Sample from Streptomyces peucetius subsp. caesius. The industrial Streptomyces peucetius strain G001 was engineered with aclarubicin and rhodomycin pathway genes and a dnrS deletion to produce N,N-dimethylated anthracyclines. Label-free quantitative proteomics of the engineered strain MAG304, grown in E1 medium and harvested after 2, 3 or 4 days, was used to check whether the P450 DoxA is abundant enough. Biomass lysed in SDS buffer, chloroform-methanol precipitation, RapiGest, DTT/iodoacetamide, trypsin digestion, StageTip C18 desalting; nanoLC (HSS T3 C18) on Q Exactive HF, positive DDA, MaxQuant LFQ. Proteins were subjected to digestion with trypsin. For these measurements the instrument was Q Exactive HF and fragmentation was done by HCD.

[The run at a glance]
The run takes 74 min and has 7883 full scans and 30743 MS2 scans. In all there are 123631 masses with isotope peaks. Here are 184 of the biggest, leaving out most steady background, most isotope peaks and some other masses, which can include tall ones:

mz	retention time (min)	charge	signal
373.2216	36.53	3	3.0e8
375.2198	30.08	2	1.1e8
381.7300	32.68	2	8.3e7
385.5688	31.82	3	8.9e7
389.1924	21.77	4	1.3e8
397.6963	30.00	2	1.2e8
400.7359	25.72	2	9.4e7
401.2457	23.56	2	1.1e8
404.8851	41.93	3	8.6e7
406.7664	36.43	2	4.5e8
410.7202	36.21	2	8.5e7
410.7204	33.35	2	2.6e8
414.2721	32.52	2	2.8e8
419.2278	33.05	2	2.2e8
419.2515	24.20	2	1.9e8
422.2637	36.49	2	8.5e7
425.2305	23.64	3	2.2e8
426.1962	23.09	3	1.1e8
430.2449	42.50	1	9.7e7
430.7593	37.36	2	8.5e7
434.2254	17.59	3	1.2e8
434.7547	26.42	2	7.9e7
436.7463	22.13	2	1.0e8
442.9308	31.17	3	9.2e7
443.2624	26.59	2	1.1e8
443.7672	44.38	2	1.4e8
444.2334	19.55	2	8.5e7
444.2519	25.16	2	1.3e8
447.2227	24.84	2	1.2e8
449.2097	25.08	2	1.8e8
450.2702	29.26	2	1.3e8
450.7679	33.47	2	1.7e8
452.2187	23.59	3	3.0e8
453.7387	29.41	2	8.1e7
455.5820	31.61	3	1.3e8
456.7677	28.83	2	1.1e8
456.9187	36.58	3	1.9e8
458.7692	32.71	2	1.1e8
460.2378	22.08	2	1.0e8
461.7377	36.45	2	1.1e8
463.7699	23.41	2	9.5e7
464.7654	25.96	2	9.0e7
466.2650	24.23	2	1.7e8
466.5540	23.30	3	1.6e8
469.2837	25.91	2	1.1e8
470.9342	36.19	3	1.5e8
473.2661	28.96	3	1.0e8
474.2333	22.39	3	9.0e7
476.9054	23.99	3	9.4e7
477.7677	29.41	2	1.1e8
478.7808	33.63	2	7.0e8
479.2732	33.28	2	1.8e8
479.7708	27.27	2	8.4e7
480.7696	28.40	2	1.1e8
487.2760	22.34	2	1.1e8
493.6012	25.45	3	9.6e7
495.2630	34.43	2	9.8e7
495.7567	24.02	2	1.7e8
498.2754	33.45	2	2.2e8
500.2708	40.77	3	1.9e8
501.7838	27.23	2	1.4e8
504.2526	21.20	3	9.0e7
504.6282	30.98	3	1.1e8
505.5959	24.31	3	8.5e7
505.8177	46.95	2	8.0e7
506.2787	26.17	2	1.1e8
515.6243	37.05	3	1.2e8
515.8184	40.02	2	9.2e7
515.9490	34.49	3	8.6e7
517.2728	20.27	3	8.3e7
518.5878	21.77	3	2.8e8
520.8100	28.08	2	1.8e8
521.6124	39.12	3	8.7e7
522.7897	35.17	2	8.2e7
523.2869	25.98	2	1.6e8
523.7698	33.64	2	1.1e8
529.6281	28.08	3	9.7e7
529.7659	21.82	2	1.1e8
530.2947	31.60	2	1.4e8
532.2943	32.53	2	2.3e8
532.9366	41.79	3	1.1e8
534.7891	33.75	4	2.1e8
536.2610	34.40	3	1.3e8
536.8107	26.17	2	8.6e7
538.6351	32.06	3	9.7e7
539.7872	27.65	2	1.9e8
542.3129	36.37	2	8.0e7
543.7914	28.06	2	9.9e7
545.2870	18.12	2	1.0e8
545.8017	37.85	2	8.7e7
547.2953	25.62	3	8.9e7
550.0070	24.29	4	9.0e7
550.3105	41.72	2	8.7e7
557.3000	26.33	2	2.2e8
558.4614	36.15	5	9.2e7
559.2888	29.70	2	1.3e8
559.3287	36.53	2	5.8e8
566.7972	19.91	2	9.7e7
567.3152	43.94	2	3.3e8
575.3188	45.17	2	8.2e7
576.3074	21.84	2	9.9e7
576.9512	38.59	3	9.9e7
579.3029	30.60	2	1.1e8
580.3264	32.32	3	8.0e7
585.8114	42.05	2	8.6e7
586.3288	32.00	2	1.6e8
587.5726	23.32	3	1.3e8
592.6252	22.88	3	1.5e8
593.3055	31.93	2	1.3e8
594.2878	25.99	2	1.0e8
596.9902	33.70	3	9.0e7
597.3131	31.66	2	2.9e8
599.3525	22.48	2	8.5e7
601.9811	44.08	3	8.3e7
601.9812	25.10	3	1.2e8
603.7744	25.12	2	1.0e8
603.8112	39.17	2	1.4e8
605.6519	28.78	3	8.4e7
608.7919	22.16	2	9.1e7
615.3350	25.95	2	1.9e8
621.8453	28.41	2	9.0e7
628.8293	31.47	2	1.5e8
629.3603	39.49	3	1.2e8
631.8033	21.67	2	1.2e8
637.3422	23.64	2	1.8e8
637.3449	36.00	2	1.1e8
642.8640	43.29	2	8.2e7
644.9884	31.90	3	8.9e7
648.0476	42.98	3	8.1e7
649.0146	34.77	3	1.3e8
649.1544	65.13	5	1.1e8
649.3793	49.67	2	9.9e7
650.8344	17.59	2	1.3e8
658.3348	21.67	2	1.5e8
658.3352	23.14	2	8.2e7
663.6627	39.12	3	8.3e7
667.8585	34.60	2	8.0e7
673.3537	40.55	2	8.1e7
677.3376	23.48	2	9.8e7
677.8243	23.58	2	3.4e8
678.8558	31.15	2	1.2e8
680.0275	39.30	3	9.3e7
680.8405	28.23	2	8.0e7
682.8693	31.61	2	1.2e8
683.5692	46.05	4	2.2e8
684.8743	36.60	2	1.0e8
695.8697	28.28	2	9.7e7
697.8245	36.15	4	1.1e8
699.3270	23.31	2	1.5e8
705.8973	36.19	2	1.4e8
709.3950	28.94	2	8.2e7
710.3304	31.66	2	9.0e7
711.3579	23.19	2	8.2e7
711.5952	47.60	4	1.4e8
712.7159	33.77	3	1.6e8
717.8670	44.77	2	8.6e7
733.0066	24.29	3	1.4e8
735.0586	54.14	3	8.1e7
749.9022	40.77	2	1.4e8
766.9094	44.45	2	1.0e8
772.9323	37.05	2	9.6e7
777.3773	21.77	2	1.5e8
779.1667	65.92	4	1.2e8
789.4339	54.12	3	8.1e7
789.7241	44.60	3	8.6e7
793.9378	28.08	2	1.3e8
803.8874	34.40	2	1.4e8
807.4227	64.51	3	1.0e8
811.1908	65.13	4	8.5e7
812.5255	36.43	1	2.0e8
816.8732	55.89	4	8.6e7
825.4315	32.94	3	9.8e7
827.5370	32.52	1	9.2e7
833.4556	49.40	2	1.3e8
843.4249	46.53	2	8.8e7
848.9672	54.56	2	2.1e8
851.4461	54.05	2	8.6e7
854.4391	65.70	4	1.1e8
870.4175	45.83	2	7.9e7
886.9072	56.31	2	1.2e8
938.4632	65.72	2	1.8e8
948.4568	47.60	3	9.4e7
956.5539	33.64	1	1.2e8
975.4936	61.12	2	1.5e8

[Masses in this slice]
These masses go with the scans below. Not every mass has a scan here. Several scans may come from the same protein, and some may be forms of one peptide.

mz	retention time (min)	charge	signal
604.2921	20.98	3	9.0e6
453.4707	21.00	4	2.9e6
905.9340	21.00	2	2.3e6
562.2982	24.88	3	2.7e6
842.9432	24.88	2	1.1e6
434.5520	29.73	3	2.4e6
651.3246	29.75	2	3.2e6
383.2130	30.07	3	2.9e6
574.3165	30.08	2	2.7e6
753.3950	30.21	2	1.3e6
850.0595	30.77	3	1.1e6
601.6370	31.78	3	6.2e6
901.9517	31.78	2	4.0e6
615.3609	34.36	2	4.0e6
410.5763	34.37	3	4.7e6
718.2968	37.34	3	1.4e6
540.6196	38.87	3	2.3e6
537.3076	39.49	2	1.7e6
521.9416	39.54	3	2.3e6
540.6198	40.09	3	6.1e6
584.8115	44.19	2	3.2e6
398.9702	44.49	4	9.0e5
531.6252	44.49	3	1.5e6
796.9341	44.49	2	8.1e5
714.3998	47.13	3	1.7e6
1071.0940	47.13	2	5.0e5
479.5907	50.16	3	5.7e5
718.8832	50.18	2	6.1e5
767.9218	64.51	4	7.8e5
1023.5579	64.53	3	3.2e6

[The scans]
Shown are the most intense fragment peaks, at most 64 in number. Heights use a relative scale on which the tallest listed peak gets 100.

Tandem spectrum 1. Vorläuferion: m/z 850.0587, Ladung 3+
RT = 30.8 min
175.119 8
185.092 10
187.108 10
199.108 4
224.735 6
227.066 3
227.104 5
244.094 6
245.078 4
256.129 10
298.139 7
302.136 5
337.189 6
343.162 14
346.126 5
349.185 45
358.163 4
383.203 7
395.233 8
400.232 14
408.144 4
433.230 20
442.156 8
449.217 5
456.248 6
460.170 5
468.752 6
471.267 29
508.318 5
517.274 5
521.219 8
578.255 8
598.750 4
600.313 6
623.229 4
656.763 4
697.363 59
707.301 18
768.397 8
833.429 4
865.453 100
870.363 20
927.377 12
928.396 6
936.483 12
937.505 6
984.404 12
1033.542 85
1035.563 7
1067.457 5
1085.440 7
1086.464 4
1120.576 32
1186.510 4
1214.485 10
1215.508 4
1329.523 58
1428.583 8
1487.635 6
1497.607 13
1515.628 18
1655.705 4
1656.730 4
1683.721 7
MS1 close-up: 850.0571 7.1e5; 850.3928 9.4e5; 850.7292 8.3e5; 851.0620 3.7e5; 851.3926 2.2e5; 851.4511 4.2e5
Fragment annotation: 175.119 y1 +R, 400.232 y3 +PQ, 471.267 y4 +A, 600.313 y5 +E, 697.363 y6 +P, 349.185 y6^2, 768.397 y7 +A, 865.453 y8 +P, 433.230 y8^2, 936.483 y9 +A, 468.752 y9^2, 1033.542 y10 +P, 517.274 y10^2, 1120.576 y11 +S, 449.217 b3 +RYE, 578.255 b4 +E, 707.301 b5 +E, 870.363 b6 +Y, 927.377 b7 +G, 984.404 b8 +G, 1085.440 b9 +T, 1214.485 b10 +E, 1329.523 b11 +D, 1428.583 b12 +V, 1515.628 b13 +S, 1683.721 b15 +PA, 383.203 y3-NH3, 1067.457 b9-H2O, 598.750 b10-H2O^2, 1497.607 b13-H2O, 1487.635 a13, 185.092 int. SP, 187.108 int. VS, 199.108 int. PE-CO, 227.066 int. ED-H2O, 227.104 int. PE, 245.078 int. ED, 256.129 int. SPA, 298.139 int. APE, 302.136 int. DVS, 337.189 int. PAPA, 346.126 int. TED
Best hit: RYEEEYGGTEDVSPAPAPEAPQR, probability 0.99

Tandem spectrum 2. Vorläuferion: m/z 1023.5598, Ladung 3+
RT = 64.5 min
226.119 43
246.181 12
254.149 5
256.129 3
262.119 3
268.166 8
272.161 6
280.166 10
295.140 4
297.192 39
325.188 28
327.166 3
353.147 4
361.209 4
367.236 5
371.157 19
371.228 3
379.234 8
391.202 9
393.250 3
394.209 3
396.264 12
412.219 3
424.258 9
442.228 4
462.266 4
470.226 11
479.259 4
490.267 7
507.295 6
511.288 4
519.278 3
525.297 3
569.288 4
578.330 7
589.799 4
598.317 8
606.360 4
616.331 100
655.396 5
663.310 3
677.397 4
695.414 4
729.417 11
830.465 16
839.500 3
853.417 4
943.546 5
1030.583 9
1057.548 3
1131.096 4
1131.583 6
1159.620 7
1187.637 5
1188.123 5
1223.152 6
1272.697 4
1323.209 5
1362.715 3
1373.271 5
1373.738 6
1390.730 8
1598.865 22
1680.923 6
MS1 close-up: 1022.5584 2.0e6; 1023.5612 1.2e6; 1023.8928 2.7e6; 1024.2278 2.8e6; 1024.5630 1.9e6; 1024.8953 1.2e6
Fragment annotation: 246.181 y2 +VK, 361.209 y3 +D, 519.278 y5 +GT, 616.331 y6 +P, 729.417 y7 +L, 830.465 y8 +T, 943.546 y9 +I, 1030.583 y10 +S, 1159.620 y11 +E, 1272.697 y12 +L, 1373.738 y13 +T, 1598.865 y15 +PQ, 1057.548 y20^2, 1131.096 y21^2 +F, 1187.637 y22^2 +I, 1223.152 y23^2 +A, 1323.209 y25^2 +SL, 226.119 b3 +GPA, 325.188 b4 +V, 424.258 b5 +V, 511.288 b6 +S, 695.414 b8 +LA, 598.317 y6-H2O, 606.360 b7-H2O, 677.397 b8-H2O, 297.192 a4, 396.264 a5, 254.149 int. SLA-H2O, 256.129 int. PGT, 262.119 int. FN, 268.166 int. PAV, 272.161 int. SLA, 327.166 int. PQT, 367.236 int. PAVV, 371.157 int. PGTD, 371.228 int. VSLA, 470.226 int. PGTDV
Best hit: GPAVVSLAIFNEGSKPQTLESITLPGTDVK, probability 0.99

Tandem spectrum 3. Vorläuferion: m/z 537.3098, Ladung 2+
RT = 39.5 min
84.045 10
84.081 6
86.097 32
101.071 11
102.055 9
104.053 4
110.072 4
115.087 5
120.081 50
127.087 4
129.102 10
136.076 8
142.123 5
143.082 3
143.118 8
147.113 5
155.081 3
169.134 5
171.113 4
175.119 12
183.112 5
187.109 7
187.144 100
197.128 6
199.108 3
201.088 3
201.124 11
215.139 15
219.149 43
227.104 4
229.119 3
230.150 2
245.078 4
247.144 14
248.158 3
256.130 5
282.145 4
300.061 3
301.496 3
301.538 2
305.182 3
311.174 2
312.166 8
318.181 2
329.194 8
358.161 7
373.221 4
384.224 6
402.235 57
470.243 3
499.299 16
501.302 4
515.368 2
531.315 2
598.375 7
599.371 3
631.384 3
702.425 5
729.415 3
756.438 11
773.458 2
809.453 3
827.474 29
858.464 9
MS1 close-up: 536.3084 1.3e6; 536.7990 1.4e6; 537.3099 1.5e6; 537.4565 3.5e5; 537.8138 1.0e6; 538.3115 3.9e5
Fragment annotation: 175.119 y1 +R, 329.194 y3 +PG, 499.299 y5 +GL, 756.438 y8 +GTV, 827.474 y9 +A, 247.144 b2 +FV, 318.181 b3 +A, 312.166 y3-NH3, 219.149 a2, 86.097 immonium L/I, 120.081 immonium F
Best hit: FVAGTVGLPGR, probability 0.99
Source protein: DUF3090 domain-containing protein (OGH68_07000, A0ABY6I2N4)

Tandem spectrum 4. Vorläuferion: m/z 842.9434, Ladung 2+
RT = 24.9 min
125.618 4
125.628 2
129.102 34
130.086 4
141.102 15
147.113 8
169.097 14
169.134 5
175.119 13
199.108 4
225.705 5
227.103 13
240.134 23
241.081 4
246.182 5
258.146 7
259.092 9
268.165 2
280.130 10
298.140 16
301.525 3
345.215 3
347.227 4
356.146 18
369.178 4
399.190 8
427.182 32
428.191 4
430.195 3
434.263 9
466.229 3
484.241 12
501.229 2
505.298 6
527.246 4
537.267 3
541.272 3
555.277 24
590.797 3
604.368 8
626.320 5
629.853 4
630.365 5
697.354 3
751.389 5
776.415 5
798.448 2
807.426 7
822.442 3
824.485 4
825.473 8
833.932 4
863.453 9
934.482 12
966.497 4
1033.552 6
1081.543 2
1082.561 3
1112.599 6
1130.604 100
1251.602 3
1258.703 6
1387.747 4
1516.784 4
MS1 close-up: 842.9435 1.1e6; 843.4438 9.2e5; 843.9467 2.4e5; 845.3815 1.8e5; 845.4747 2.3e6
Fragment annotation: 147.113 y1 +K, 246.182 y2 +V, 347.227 y3 +T, 434.263 y4 +S, 505.298 y5 +A, 604.368 y6 +V, 776.415 y8 +GD, 863.453 y9 +S, 934.482 y10 +A, 1033.552 y11 +V, 1130.604 y12 +P, 1258.703 y13 +K, 629.853 y13^2, 1387.747 y14 +E, 1516.784 y15 +E, 807.426 y16^2 +P, 169.097 b2 +AP, 298.140 b3 +E, 427.182 b4 +E, 555.277 b5 +K, 822.442 b8 +PVA, 966.497 b10 +SG, 590.797 b12^2 +DV, 626.320 b13^2 +A, 129.102 y1-H2O, 130.086 y1-NH3, 1112.599 y12-H2O, 280.130 b3-H2O, 537.267 b5-H2O, 141.102 a2, 399.190 a4, 833.932 precursor-H2O^2, 199.108 int. PE-CO, 227.103 int. PE, 240.134 int. EK-H2O, 241.081 int. EE-H2O, 258.146 int. EK, 259.092 int. EE, 268.165 int. PVA, 356.146 int. PEE, 484.241 int. PEEK, 527.246 int. PVASGD
Best hit: APEEKPVASGDVASTVK, probability 0.99

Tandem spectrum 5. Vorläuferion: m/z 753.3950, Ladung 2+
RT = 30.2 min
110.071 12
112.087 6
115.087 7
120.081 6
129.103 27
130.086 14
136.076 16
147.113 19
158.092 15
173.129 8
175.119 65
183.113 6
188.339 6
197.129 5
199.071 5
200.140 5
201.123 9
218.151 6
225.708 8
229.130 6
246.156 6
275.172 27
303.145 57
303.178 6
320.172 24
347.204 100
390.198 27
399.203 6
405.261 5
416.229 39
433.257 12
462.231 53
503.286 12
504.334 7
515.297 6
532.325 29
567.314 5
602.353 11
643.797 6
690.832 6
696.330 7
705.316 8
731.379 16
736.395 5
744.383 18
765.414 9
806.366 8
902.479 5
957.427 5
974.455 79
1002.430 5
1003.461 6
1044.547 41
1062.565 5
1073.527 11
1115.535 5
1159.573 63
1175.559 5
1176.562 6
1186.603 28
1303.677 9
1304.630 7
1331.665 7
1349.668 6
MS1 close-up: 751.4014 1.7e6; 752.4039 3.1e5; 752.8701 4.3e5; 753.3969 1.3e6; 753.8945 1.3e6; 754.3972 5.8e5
Fragment annotation: 175.119 y1 +R, 246.156 y2 +A, 347.204 y3 +T, 462.231 y4 +D, 705.316 y7 +GAD, 806.366 y8 +T, 974.455 y10 +PA, 1073.527 y11 +V, 1186.603 y12 +L, 320.172 b2 +YR, 433.257 b3 +L, 532.325 b4 +V, 1044.547 b10, 1159.573 b11 +D, 1331.665 b13 +TA, 158.092 y1-NH3, 229.130 y2-NH3, 957.427 y10-NH3, 303.145 b2-NH3, 416.229 b3-NH3, 515.297 b4-NH3, 405.261 a3, 744.383 precursor-H2O^2, 197.129 int. VP, 112.087 immonium R-NH3, 136.076 immonium Y
Best hit: YRLVPATGADDTAR, probability 0.99

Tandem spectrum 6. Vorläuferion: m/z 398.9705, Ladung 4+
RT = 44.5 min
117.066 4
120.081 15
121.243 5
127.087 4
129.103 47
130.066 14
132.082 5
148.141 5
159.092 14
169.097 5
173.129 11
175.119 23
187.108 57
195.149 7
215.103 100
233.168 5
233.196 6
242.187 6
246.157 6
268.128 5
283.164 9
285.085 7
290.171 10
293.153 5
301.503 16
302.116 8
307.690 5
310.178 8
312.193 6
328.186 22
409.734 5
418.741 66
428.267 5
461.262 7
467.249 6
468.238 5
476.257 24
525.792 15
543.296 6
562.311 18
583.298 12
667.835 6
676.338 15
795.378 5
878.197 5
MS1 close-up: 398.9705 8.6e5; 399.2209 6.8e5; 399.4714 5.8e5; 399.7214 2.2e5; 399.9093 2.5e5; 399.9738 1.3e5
Fragment annotation: 175.119 y1 +R, 290.171 y4^2 +TFR, 418.741 y7^2 +GSL, 476.257 y8^2 +D, 525.792 y9^2 +V, 583.298 y10^2 +D, 676.338 y11^2 +W, 242.187 b2 +IK, 428.267 b3 +W, 543.296 b4 +D, 461.262 y3-NH3, 562.311 y4-NH3, 409.734 y7-H2O^2, 467.249 y8-H2O^2, 667.835 y11-NH3^2, 120.081 immonium F, 159.092 immonium W
Best hit: IKWDVDGSLTFRR, probability 0.99
Source protein: Fumarate reductase iron-sulfur subunit (OGH68_22580, A0ABY6IAD2)

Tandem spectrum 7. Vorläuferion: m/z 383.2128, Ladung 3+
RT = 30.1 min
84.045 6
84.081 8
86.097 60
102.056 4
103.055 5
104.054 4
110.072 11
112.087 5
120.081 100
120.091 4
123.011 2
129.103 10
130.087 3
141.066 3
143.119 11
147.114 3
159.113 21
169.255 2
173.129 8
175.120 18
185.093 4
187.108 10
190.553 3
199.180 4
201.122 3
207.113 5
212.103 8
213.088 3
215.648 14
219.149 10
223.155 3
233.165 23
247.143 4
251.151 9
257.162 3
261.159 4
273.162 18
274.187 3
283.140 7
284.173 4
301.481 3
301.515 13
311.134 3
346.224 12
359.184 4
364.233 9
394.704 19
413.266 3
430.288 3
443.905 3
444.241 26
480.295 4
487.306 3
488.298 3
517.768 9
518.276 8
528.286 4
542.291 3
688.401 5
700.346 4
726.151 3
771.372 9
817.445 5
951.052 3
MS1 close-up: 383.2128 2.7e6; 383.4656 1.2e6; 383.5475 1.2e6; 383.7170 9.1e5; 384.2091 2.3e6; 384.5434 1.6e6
Fragment annotation: 175.120 y1 +R, 274.187 y2 +V, 430.288 y3 +R, 215.648 y3^2, 273.162 y4^2 +D, 359.184 y6^2 +GD, 394.704 y7^2 +A, 444.241 y8^2 +V, 517.768 y9^2 +F, 261.159 b2 +LF, 257.162 y2-NH3, 413.266 y3-NH3, 528.286 y4-NH3, 700.346 y6-NH3, 771.372 y7-NH3, 233.165 a2, 219.149 int. FV-CO, 247.143 int. FV, 86.097 immonium L/I, 112.087 immonium R-NH3, 120.081 immonium F
Best hit: LFVAGDDRVR, probability 0.99

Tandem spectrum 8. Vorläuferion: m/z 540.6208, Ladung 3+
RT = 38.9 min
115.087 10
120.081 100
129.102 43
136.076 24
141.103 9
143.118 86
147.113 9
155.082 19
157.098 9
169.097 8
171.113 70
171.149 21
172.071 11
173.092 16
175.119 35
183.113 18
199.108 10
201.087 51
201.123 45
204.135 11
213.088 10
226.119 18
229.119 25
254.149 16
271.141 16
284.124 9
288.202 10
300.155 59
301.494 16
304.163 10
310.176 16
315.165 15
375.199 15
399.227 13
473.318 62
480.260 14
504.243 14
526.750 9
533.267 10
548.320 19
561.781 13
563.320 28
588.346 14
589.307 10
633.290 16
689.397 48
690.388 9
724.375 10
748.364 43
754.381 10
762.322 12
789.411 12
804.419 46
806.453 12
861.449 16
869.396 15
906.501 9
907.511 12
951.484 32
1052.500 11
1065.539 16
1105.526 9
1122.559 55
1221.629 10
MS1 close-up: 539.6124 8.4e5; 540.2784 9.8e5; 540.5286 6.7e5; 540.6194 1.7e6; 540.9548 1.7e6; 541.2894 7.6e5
Fragment annotation: 204.135 y1 +K[+57.0215], 473.318 y3 +LR, 588.346 y4 +D, 689.397 y5 +T, 804.419 y6 +D, 951.484 y7 +F, 1065.539 y8 +N, 533.267 y8^2, 1122.559 y9 +G, 561.781 y9^2, 1221.629 y10 +V, 171.113 b2 +VA, 300.155 b3 +E, 399.227 b4 +V, 1105.526 y9-NH3, 143.118 a2, 129.102 int. VG-CO, 157.098 int. VG, 172.071 int. GN, 173.092 int. AE-CO, 201.087 int. AE, 201.123 int. EV-CO, 229.119 int. EV, 271.141 int. VGN, 120.081 immonium F
Best hit: VAEVVGNFDTDLRK[+57.0215], probability 0.45 / VAEVVGNFDTD[+57.0215]LRK, probability 0.10
The doubt is over which residue is modified.

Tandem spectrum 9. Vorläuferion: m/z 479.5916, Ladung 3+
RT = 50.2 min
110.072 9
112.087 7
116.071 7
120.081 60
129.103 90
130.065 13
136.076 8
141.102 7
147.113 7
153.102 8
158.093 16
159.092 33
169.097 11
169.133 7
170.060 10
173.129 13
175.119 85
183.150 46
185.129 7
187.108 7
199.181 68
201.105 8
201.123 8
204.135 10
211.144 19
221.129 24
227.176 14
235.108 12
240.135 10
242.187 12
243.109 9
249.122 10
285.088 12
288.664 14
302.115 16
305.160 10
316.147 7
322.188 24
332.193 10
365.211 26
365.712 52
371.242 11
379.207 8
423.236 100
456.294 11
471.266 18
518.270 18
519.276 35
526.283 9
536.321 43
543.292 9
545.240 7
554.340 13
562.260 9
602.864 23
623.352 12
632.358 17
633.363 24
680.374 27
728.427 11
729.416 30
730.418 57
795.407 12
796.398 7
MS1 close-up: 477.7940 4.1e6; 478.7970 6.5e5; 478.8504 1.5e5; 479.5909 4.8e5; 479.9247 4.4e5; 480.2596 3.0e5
Relative to scan 6, the neutral mass is about 156.10 Da lighter. Recurring here: that scan's b2, b4 and y1.
Fragment annotation: 175.119 y1 +R, 322.188 y2 +F, 423.236 y3 +T, 536.321 y4 +L, 623.352 y5 +S, 680.374 y6 +G, 795.407 y7 +D, 242.187 b2 +IK, 543.292 b4 +WD, 158.093 y1-NH3, 305.160 y2-NH3, 796.398 b7-H2O, 112.087 immonium R-NH3, 120.081 immonium F, 159.092 immonium W
Best hit: IKWDVDGSLTFR, probability 0.98
Source protein: Fumarate reductase iron-sulfur subunit (OGH68_22580, A0ABY6IAD2)

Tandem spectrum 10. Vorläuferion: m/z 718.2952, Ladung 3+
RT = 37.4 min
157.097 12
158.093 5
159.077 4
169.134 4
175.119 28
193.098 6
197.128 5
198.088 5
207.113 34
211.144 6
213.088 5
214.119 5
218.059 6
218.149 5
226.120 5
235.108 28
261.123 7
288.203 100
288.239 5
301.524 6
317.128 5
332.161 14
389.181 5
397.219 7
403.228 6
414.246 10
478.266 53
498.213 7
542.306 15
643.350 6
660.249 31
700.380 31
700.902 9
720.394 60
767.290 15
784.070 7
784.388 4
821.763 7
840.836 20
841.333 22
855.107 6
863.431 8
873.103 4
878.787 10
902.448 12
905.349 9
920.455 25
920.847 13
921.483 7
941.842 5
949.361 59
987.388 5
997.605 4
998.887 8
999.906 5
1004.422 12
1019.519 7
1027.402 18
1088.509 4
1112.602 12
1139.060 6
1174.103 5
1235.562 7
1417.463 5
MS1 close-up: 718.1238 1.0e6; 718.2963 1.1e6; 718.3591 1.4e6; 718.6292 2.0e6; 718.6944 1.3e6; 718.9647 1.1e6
Fragment annotation: 175.119 y1 +R, 498.213 y3 +YC[+57.0215], 660.249 y9^2, 767.290 y11^2 +VD, 840.836 y12^2 +F, 920.847 y13^2 +C[+57.0215], 949.361 y14^2 +G, 998.887 y15^2 +V, 1027.402 y16^2 +G, 157.097 b2 +VG, 158.093 y1-NH3, 214.119 int. GVG, 317.128 int. VGC[+57.0215], 841.333 y12^2 M+1
Best hit: VGVGC[+57.0215]FVDSC[+57.0215]REC[+57.0215]EYC[+57.0215]R, probability 0.99

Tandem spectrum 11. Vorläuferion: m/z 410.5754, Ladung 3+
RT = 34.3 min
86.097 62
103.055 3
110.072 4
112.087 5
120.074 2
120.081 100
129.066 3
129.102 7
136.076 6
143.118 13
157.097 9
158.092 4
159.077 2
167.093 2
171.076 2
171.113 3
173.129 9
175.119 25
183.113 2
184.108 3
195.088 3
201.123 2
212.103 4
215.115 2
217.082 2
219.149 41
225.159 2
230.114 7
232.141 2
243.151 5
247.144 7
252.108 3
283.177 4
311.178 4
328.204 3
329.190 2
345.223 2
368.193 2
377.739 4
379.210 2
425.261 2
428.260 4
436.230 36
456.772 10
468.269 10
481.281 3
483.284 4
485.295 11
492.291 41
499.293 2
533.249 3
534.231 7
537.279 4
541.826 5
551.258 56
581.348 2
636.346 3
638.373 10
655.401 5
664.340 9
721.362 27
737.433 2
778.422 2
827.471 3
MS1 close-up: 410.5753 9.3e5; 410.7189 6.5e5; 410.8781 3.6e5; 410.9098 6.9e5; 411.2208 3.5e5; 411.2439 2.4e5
Relative to scan 3, this peptide measures about 156.10 Da heavier. Shared peaks include that scan's b2 and y1. Moved by the same mass: scan 3's y3 to 485.295 (y4 here), y5 to 655.401 (y6 here).
Fragment annotation: 175.119 y1 +R, 485.295 y4 +PGR, 243.151 y4^2, 655.401 y6 +GL, 328.204 y6^2, 377.739 y7^2 +V, 428.260 y8^2 +T, 456.772 y9^2 +G, 492.291 y10^2 +A, 541.826 y11^2 +V, 247.144 b2 +FV, 158.092 y1-NH3, 468.269 y4-NH3, 581.348 y5-NH3, 638.373 y6-NH3, 483.284 y10-H2O^2, 219.149 a2, 129.066 int. AG, 129.102 int. VG-CO, 143.118 int. VA-CO, 157.097 int. VG, 159.077 int. GT, 171.113 int. VA, 173.129 int. TV-CO, 183.113 int. TV-H2O, 201.123 int. TV, 212.103 int. AGT-H2O, 230.114 int. AGT, 86.097 immonium L/I, 112.087 immonium R-NH3, 120.081 immonium F
Best hit: FVAGTVGLPGRR, probability 0.99
Source protein: DUF3090 domain-containing protein (OGH68_07000, A0ABY6I2N4)

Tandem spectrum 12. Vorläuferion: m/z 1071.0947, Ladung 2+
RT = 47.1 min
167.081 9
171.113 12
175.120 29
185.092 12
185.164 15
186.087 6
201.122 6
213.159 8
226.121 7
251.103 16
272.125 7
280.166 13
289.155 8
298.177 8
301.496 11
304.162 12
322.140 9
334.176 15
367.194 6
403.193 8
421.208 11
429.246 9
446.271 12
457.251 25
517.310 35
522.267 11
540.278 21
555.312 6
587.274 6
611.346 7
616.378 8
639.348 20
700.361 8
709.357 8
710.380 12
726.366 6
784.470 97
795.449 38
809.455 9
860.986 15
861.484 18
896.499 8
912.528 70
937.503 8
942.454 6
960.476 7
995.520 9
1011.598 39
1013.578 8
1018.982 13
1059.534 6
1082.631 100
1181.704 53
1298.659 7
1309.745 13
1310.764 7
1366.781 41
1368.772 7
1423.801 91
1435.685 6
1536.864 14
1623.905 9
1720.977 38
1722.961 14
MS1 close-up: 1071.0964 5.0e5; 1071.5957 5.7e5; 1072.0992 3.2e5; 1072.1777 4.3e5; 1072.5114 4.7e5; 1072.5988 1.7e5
Fragment annotation: 175.120 y1 +R, 446.271 y4 +TAV, 517.310 y5 +A, 616.378 y6 +V, 784.470 y8 +PA, 912.528 y9 +Q, 1011.598 y10 +V, 1082.631 y11 +A, 1181.704 y12 +V, 1309.745 y13 +Q, 1366.781 y14 +G, 1423.801 y15 +G, 1536.864 y16 +L, 1623.905 y17 +S, 1720.977 y18 +P, 860.986 y18^2, 171.113 b2 +VA, 334.176 b3 +Y, 421.208 b4 +S, 960.476 b10, 1059.534 b11 +V, 429.246 y4-NH3, 403.193 b4-H2O, 587.274 b6-H2O, 700.361 b7-H2O, 942.454 b10-H2O, 167.081 int. SP-H2O, 185.092 int. SP, 186.087 int. GQ, 201.122 int. SL, 226.121 int. QP, 251.103 int. YS, 272.125 int. SPS, 280.166 int. PSL-H2O, 298.177 int. PSL, 322.140 int. AYS, 540.278 int. PSLGGQ, 861.484 y18^2 M+1
Best hit: VAYSPSLGGQVAVQPAVATAVR, probability 0.99

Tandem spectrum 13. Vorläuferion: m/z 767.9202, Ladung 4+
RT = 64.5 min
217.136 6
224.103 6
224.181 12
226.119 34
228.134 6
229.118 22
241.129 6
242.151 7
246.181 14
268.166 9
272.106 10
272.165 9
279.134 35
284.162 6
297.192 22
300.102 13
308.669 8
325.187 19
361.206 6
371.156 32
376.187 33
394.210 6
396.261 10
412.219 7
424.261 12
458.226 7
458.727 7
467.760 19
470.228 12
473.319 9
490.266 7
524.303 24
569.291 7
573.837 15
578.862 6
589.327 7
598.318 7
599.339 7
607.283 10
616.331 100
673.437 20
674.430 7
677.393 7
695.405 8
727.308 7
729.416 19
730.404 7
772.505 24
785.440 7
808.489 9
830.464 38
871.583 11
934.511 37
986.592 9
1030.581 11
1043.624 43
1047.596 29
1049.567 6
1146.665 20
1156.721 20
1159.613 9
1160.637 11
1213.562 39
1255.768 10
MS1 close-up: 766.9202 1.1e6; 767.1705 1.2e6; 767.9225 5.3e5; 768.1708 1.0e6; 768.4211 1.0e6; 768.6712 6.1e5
The same neutral mass as scan 2, at another charge and at about the same time. The peaks in common include scan 2's b8, y2, y3, y6, y7, y8, y10 and y11.
Fragment annotation: 246.181 y2 +VK, 361.206 y3 +D, 616.331 y6 +PGT, 308.669 y6^2, 729.416 y7 +L, 830.464 y8 +T, 1030.581 y10 +SI, 1159.613 y11 +E, 226.119 b3 +GPA, 325.187 b4 +V, 424.261 b5 +V, 695.405 b8 +SLA, 808.489 b9 +I, 598.318 y6-H2O, 677.393 b8-H2O, 297.192 a4, 396.261 a5, 268.166 int. PAV, 371.156 int. PGTD, 470.228 int. PGTDV, 569.291 int. PQTLE
Best hit: GPAVVSLAIFNEGSKPQTLESITLPGTDVK, probability 0.90

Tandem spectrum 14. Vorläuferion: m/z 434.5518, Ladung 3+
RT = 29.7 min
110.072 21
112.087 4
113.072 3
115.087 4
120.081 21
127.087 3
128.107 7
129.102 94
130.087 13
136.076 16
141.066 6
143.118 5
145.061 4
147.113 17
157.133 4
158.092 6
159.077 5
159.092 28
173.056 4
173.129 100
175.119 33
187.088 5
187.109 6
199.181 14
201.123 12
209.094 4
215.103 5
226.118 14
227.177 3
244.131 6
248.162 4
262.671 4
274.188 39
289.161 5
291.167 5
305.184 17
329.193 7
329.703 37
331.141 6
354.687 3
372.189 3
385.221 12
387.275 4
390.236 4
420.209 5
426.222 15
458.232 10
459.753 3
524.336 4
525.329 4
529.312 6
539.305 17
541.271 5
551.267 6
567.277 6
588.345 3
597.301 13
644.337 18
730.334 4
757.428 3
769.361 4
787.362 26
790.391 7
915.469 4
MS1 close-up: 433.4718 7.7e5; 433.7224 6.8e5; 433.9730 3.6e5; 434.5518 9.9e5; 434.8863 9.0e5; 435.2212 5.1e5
Fragment annotation: 147.113 y1 +K, 248.162 y2 +T, 305.184 y3 +G, 420.209 y4 +D, 567.277 y5 +F, 730.334 y6 +Y, 787.362 y7 +G, 458.232 y8^2 +K, 551.267 y10^2 +AD, 201.123 b2 +SL, 129.102 y1-H2O, 130.087 y1-NH3, 173.129 a2, 372.189 int. ADKG, 120.081 immonium F, 136.076 immonium Y
Best hit: SLADKGYFDGTK, probability 0.99
Source protein: Peptidylprolyl isomerase (OGH68_06200, A0ABY6I294)

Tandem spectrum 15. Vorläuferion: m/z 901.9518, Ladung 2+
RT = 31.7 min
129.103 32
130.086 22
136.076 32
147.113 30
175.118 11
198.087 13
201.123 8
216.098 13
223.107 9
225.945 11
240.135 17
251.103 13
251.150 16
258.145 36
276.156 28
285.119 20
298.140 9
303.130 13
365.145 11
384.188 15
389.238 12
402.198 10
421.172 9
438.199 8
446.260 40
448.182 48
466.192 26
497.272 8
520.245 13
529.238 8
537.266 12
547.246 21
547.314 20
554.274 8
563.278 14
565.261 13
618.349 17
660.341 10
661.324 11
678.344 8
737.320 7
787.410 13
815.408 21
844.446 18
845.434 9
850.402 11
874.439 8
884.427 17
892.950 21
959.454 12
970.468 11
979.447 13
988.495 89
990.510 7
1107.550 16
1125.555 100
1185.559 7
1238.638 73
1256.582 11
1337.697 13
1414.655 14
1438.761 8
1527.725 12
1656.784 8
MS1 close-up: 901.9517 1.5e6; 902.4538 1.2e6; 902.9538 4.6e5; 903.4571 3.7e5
Fragment annotation: 147.113 y1 +K, 276.156 y2 +E, 389.238 y3 +L, 446.260 y4 +G, 547.314 y5 +T, 618.349 y6 +A, 844.446 y8 +PE, 988.495 y10 +SG, 1125.555 y11 +H, 563.278 y11^2, 1238.638 y12 +L, 1337.697 y13 +V, 1438.761 y14 +T, 251.103 b2 +YS, 365.145 b3 +N, 466.192 b4 +T, 565.261 b5 +V, 678.344 b6 +L, 815.408 b7 +H, 959.454 b9 +SG, 1185.559 b11 +PE, 1256.582 b12 +A, 1414.655 b14 +TG, 1527.725 b15 +L, 1656.784 b16 +E, 129.103 y1-H2O, 130.086 y1-NH3, 258.145 y2-H2O, 970.468 y10-H2O, 1107.550 y11-H2O, 554.274 y11-H2O^2, 448.182 b4-H2O, 547.246 b5-H2O, 660.341 b6-H2O, 661.324 b6-NH3, 884.427 b8-H2O, 520.245 b10-NH3^2, 223.107 a2, 438.199 a4, 537.266 a5, 787.410 a7, 892.950 precursor-H2O^2, 198.087 int. NT-H2O, 201.123 int. TV, 216.098 int. NT, 251.150 int. LH, 285.119 int. SNT-H2O, 298.140 int. PEA, 303.130 int. SNT, 402.198 int. SNTV, 136.076 immonium Y
Best hit: YSNTVLHSGPEATGLEK, probability 0.99

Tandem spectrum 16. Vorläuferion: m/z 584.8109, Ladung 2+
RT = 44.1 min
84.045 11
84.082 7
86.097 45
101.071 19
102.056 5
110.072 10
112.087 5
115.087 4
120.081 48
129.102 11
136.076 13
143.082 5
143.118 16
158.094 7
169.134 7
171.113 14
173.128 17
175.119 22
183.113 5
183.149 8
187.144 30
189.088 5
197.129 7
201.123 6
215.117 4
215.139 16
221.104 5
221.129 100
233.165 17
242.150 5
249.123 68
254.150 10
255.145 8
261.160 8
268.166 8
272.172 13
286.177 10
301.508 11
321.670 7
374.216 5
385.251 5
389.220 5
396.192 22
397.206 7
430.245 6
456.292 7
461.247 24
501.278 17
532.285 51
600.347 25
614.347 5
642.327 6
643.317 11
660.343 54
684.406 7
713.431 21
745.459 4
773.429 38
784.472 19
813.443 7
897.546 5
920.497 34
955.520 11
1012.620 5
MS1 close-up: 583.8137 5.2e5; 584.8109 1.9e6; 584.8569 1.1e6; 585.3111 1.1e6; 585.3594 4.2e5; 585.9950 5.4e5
Fragment annotation: 175.119 y1 +R, 374.216 y4 +AAG, 461.247 y5 +S, 532.285 y6 +A, 660.343 y7 +Q, 773.429 y8 +L, 920.497 y9 +F, 249.123 b2 +TF, 396.192 b3 +F, 158.094 y1-NH3, 215.117 y2-NH3, 642.327 y7-H2O, 643.317 y7-NH3, 321.670 y7-H2O^2, 221.129 a2, 115.087 int. AA-CO, 143.082 int. AA, 233.165 int. FL-CO, 242.150 int. LQ, 261.160 int. FL, 389.220 int. FLQ, 84.045 immonium Q-NH3, 86.097 immonium L/I, 101.071 immonium Q, 112.087 immonium R-NH3, 120.081 immonium F
Best hit: TFFLQASAAGR, probability 0.99
Source protein: DUF3090 domain-containing protein (OGH68_07000, A0ABY6I2N4)

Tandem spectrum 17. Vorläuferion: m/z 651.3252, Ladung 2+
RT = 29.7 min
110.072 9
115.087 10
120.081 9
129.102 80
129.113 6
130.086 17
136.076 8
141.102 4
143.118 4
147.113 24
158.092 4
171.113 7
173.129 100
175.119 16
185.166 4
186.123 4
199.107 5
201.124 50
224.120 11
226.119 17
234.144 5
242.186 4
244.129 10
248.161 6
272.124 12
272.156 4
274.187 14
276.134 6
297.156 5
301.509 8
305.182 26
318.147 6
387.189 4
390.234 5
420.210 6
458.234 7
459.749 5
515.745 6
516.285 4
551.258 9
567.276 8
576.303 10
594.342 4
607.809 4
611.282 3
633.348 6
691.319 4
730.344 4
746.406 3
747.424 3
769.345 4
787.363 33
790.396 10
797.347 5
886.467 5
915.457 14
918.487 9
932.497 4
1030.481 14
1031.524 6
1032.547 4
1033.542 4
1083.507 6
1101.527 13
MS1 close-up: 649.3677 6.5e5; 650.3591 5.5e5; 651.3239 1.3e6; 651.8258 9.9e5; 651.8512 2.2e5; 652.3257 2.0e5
Same neutral mass as scan 14, at another charge and at about the same time. Recurring here: scan 14's y2, y3, y4, y5, y6, y7, y8^2 and y10^2.
Fragment annotation: 147.113 y1 +K, 248.161 y2 +T, 305.182 y3 +G, 420.210 y4 +D, 567.276 y5 +F, 730.344 y6 +Y, 787.363 y7 +G, 915.457 y8 +K, 458.234 y8^2, 1030.481 y9 +D, 515.745 y9^2, 1101.527 y10 +A, 551.258 y10^2, 607.809 y11^2 +L, 201.124 b2 +SL, 272.156 b3 +A, 387.189 b4 +D, 129.102 y1-H2O, 130.086 y1-NH3, 769.345 y7-H2O, 1083.507 y10-H2O, 173.129 a2, 186.123 int. KG, 244.129 int. DK, 120.081 immonium F, 136.076 immonium Y
Best hit: SLADKGYFDGTK, probability 0.99
Source protein: Peptidylprolyl isomerase (OGH68_06200, A0ABY6I294)

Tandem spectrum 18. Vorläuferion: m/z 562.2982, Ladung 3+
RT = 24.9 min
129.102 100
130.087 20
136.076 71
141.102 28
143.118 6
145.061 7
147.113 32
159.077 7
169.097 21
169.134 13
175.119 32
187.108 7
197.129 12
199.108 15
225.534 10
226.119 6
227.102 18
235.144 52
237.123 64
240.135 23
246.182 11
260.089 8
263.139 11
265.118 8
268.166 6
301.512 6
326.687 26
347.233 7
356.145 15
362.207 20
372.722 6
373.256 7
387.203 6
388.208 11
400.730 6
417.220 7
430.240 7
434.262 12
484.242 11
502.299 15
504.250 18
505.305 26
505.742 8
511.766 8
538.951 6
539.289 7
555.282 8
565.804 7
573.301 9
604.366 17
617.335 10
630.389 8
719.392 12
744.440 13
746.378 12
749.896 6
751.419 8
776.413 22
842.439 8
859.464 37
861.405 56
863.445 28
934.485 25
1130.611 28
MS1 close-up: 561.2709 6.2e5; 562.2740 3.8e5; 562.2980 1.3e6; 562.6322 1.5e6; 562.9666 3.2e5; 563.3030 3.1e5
The same neutral mass as scan 4, at another charge and at about the same time. Recurring here: scan 4's y3, y4, y5, y6, y8, y9, y10 and y12.
Fragment annotation: 147.113 y1 +K, 246.182 y2 +V, 347.233 y3 +T, 434.262 y4 +S, 505.305 y5 +A, 604.366 y6 +V, 719.392 y7 +D, 776.413 y8 +G, 863.445 y9 +S, 934.485 y10 +A, 1130.611 y12 +PV, 565.804 y12^2, 169.097 b2 +AP, 555.282 b5 +EEK, 129.102 y1-H2O, 130.087 y1-NH3, 749.896 y15-H2O^2, 141.102 a2, 260.089 int. SGD, 268.166 int. PVA, 356.145 int. PEE, 484.242 int. PEEK
Best hit: APEEKPVASGDVASTVK, probability 0.99

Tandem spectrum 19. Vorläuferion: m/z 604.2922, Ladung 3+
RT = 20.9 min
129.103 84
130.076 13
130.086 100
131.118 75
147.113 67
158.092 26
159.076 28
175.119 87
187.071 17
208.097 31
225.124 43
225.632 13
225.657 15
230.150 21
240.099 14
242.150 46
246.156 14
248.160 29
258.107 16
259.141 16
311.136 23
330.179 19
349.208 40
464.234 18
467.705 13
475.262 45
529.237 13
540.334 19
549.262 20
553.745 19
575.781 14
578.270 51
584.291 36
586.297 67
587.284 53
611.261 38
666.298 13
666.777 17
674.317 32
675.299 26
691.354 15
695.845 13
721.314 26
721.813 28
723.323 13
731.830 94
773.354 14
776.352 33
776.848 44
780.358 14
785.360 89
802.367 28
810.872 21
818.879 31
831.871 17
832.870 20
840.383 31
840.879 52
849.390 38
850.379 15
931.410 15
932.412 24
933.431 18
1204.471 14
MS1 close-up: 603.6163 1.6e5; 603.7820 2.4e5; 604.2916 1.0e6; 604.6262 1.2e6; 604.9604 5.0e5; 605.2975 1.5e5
Fragment annotation: 147.113 y1 +K, 248.160 y2 +T, 349.208 y3 +T, 464.234 y4 +D, 584.291 y9^2, 785.360 y13^2, 849.390 y14^2 +Q, 242.150 b2 +LQ, 674.317 b11^2, 731.830 b12^2 +D, 129.103 y1-H2O, 130.086 y1-NH3, 230.150 y2-H2O, 575.781 y9-NH3^2, 776.352 y13-H2O^2, 776.848 y13-NH3^2, 840.383 y14-H2O^2, 840.879 y14-NH3^2, 225.124 b2-NH3, 723.323 b12-NH3^2, 773.354 b13-H2O^2, 159.076 int. SA
Best hit: LQSAEDRERFDDTTK, probability 0.99
Source protein: Fumarate reductase iron-sulfur subunit (OGH68_22580, A0ABY6IAD2)

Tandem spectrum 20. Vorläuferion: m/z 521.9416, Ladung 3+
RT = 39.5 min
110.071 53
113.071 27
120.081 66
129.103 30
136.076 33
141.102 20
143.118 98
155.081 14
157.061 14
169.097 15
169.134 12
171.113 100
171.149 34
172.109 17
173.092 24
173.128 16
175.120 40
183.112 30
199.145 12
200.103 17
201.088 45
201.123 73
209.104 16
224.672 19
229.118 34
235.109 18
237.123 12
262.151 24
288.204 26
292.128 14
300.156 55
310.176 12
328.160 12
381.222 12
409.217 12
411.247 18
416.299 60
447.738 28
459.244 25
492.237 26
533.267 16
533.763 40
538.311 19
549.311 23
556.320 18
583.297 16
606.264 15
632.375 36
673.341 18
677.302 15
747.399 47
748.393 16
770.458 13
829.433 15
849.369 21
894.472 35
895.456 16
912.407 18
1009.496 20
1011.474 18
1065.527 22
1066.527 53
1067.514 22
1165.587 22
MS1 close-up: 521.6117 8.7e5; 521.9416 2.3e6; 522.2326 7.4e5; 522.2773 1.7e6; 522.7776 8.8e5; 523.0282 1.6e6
Fragment annotation: 416.299 y3 +LRK, 632.375 y5 +TD, 747.399 y6 +D, 894.472 y7 +F, 447.738 y7^2, 1009.496 y8 +N[+0.9840], 1066.527 y9 +G, 533.763 y9^2, 1165.587 y10 +V, 583.297 y10^2, 171.113 b2 +VA, 300.156 b3 +E, 129.103 y1-H2O, 143.118 a2, 120.081 immonium F
Best hit: VAEVVGN[+0.9840]FDTDLRK, probability 0.99

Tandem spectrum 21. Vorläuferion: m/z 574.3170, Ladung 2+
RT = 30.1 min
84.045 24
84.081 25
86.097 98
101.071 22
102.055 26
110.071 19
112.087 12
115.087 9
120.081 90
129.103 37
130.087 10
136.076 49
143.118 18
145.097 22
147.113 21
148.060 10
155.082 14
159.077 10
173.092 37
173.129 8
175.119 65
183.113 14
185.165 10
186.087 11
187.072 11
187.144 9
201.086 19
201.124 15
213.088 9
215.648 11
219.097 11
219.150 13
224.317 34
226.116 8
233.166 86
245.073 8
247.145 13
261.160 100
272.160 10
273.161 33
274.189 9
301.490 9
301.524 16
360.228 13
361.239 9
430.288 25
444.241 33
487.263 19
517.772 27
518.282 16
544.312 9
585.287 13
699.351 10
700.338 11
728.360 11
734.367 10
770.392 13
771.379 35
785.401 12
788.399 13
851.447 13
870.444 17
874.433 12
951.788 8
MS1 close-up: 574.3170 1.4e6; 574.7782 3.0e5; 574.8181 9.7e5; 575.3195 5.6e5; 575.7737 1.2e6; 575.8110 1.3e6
The same neutral mass as scan 7, at another charge and at about the same time. Shared peaks include that scan's b2, y1, y2, y3, y8^2 and y9^2.
Fragment annotation: 175.119 y1 +R, 274.189 y2 +V, 430.288 y3 +R, 788.399 y7, 444.241 y8^2 +V, 517.772 y9^2 +F, 261.160 b2 +LF, 360.228 b3 +V, 874.433 b8, 487.263 b9^2 +V, 699.351 y6-H2O, 770.392 y7-H2O, 771.379 y7-NH3, 870.444 y8-NH3, 700.338 b7-H2O, 233.166 a2, 219.150 int. FV-CO, 247.145 int. FV, 86.097 immonium L/I, 112.087 immonium R-NH3, 120.081 immonium F
Best hit: LFVAGDDRVR, probability 0.99

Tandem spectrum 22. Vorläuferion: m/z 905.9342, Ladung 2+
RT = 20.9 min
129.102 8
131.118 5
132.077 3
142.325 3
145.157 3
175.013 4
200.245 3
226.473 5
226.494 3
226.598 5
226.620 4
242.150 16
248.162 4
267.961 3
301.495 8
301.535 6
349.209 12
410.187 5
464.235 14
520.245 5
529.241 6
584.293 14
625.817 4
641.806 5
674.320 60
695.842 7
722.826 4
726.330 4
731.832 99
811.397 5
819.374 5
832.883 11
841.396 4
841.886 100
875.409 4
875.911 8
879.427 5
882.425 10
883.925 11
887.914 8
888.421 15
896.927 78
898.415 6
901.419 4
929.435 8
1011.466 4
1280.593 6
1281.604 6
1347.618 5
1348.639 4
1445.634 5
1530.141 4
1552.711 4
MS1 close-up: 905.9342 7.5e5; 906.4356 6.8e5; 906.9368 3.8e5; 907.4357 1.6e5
The same neutral mass as scan 19, at another charge and at about the same time. The peaks in common include scan 19's b2, b11^2, b12^2, y2, y3, y4 and y9^2.
Fragment annotation: 248.162 y2 +TK, 349.209 y3 +T, 464.235 y4 +D, 726.330 y6 +FD, 882.425 y7 +R, 1011.466 y8 +E, 584.293 y9^2 +R, 641.806 y10^2 +D, 242.150 b2 +LQ, 929.435 b8, 1347.618 b11 +RFD, 674.320 b11^2, 731.832 b12^2 +D, 832.883 b14^2 +TT, 129.102 y1-H2O, 1445.634 b12-NH3, 722.826 b12-H2O^2, 896.927 precursor-H2O^2
Best hit: LQSAEDRERFDDTTK, probability 0.99
Source protein: Fumarate reductase iron-sulfur subunit (OGH68_22580, A0ABY6IAD2)

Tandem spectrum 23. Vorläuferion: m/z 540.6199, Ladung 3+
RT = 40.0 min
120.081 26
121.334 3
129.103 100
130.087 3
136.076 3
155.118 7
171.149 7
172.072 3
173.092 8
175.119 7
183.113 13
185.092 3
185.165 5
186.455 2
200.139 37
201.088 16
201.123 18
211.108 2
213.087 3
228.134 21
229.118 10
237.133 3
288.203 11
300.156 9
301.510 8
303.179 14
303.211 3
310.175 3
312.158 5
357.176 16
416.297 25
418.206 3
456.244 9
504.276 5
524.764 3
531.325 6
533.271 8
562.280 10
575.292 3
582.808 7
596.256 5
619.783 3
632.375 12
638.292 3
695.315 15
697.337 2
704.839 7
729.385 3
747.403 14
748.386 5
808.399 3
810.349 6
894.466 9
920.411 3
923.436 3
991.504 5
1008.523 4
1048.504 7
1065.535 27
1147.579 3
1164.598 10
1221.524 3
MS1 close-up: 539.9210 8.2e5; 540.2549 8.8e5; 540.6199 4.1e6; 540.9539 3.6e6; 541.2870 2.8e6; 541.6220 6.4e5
Compared with scan 20, the neutral mass is about 56.03 Da heavier. Recurring here: that scan's y3, y5, y6 and y7. Shifted by that mass: that scan's y8 to 1065.535 (y9 here).
Fragment annotation: 303.211 y2 +RK, 416.297 y3 +L, 531.325 y4 +D, 632.375 y5 +T, 747.403 y6 +D, 894.466 y7 +F, 1008.523 y8 +N, 1065.535 y9 +G, 533.271 y9^2, 1164.598 y10 +V, 582.808 y10^2, 228.134 b2 +[+57.0215]-VA, 357.176 b3 +E, 456.244 b4 +V, 130.087 y1-NH3, 729.385 y6-H2O, 1048.504 y9-NH3, 524.764 y9-NH3^2, 1147.579 y10-NH3, 129.103 a1, 200.139 a2, 172.072 int. GN, 173.092 int. AE-CO, 201.088 int. AE, 201.123 int. EV-CO, 211.108 int. EV-H2O, 229.118 int. EV, 300.156 int. AEV, 418.206 int. VGNF, 120.081 immonium F
Best hit: [+57.0215]-VAEVVGNFDTDLRK, probability 0.70

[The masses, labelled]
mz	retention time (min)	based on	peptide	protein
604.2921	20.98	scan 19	LQSAEDRERFDDTTK	Fumarate reductase iron-sulfur subunit (A0ABY6IAD2)
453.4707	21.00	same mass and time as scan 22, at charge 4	LQSAEDRERFDDTTK	Fumarate reductase iron-sulfur subunit (A0ABY6IAD2)
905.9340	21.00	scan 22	LQSAEDRERFDDTTK	Fumarate reductase iron-sulfur subunit (A0ABY6IAD2)
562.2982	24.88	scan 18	APEEKPVASGDVASTVK	-
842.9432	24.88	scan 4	APEEKPVASGDVASTVK	-
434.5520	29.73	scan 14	SLADKGYFDGTK	Peptidylprolyl isomerase (A0ABY6I294)
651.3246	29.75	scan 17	SLADKGYFDGTK	Peptidylprolyl isomerase (A0ABY6I294)
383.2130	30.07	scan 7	LFVAGDDRVR	-
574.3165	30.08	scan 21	LFVAGDDRVR	-
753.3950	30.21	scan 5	YRLVPATGADDTAR	-
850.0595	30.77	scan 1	RYEEEYGGTEDVSPAPAPEAPQR	-
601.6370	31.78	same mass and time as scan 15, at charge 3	YSNTVLHSGPEATGLEK	-
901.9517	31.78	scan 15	YSNTVLHSGPEATGLEK	-
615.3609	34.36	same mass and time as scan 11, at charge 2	FVAGTVGLPGRR	DUF3090 domain-containing protein (A0ABY6I2N4)
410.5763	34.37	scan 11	FVAGTVGLPGRR	DUF3090 domain-containing protein (A0ABY6I2N4)
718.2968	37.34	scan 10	VGVGC[+57.0215]FVDSC[+57.0215]REC[+57.0215]EYC[+57.0215]R	-
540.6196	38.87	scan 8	VAEVVGNFDTDLRK[+57.0215] (only a guess)	-
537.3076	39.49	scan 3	FVAGTVGLPGR	DUF3090 domain-containing protein (A0ABY6I2N4)
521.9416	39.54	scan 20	VAEVVGN[+0.9840]FDTDLRK	-
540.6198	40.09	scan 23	[+57.0215]-VAEVVGNFDTDLRK (uncertain)	-
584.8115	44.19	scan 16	TFFLQASAAGR	DUF3090 domain-containing protein (A0ABY6I2N4)
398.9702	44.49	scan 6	IKWDVDGSLTFRR	Fumarate reductase iron-sulfur subunit (A0ABY6IAD2)
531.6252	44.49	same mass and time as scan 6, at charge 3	IKWDVDGSLTFRR	Fumarate reductase iron-sulfur subunit (A0ABY6IAD2)
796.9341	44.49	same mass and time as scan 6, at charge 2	IKWDVDGSLTFRR	Fumarate reductase iron-sulfur subunit (A0ABY6IAD2)
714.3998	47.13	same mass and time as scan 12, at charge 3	VAYSPSLGGQVAVQPAVATAVR	-
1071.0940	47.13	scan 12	VAYSPSLGGQVAVQPAVATAVR	-
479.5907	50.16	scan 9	IKWDVDGSLTFR	Fumarate reductase iron-sulfur subunit (A0ABY6IAD2)
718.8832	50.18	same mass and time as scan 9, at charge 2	IKWDVDGSLTFR	Fumarate reductase iron-sulfur subunit (A0ABY6IAD2)
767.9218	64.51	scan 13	GPAVVSLAIFNEGSKPQTLESITLPGTDVK	-
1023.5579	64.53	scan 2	GPAVVSLAIFNEGSKPQTLESITLPGTDVK	-

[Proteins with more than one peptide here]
- Scans 3, 11 and 16: 3 peptides of DUF3090 domain-containing protein (OGH68_07000, A0ABY6I2N4). These scans cover residues 14-36 of its 196 residues.
- Scans 6, 9, 19 and 22: 3 peptides of Fumarate reductase iron-sulfur subunit (OGH68_22580, A0ABY6IAD2). These scans cover residues 58-70 and 149-163 of its 252 residues.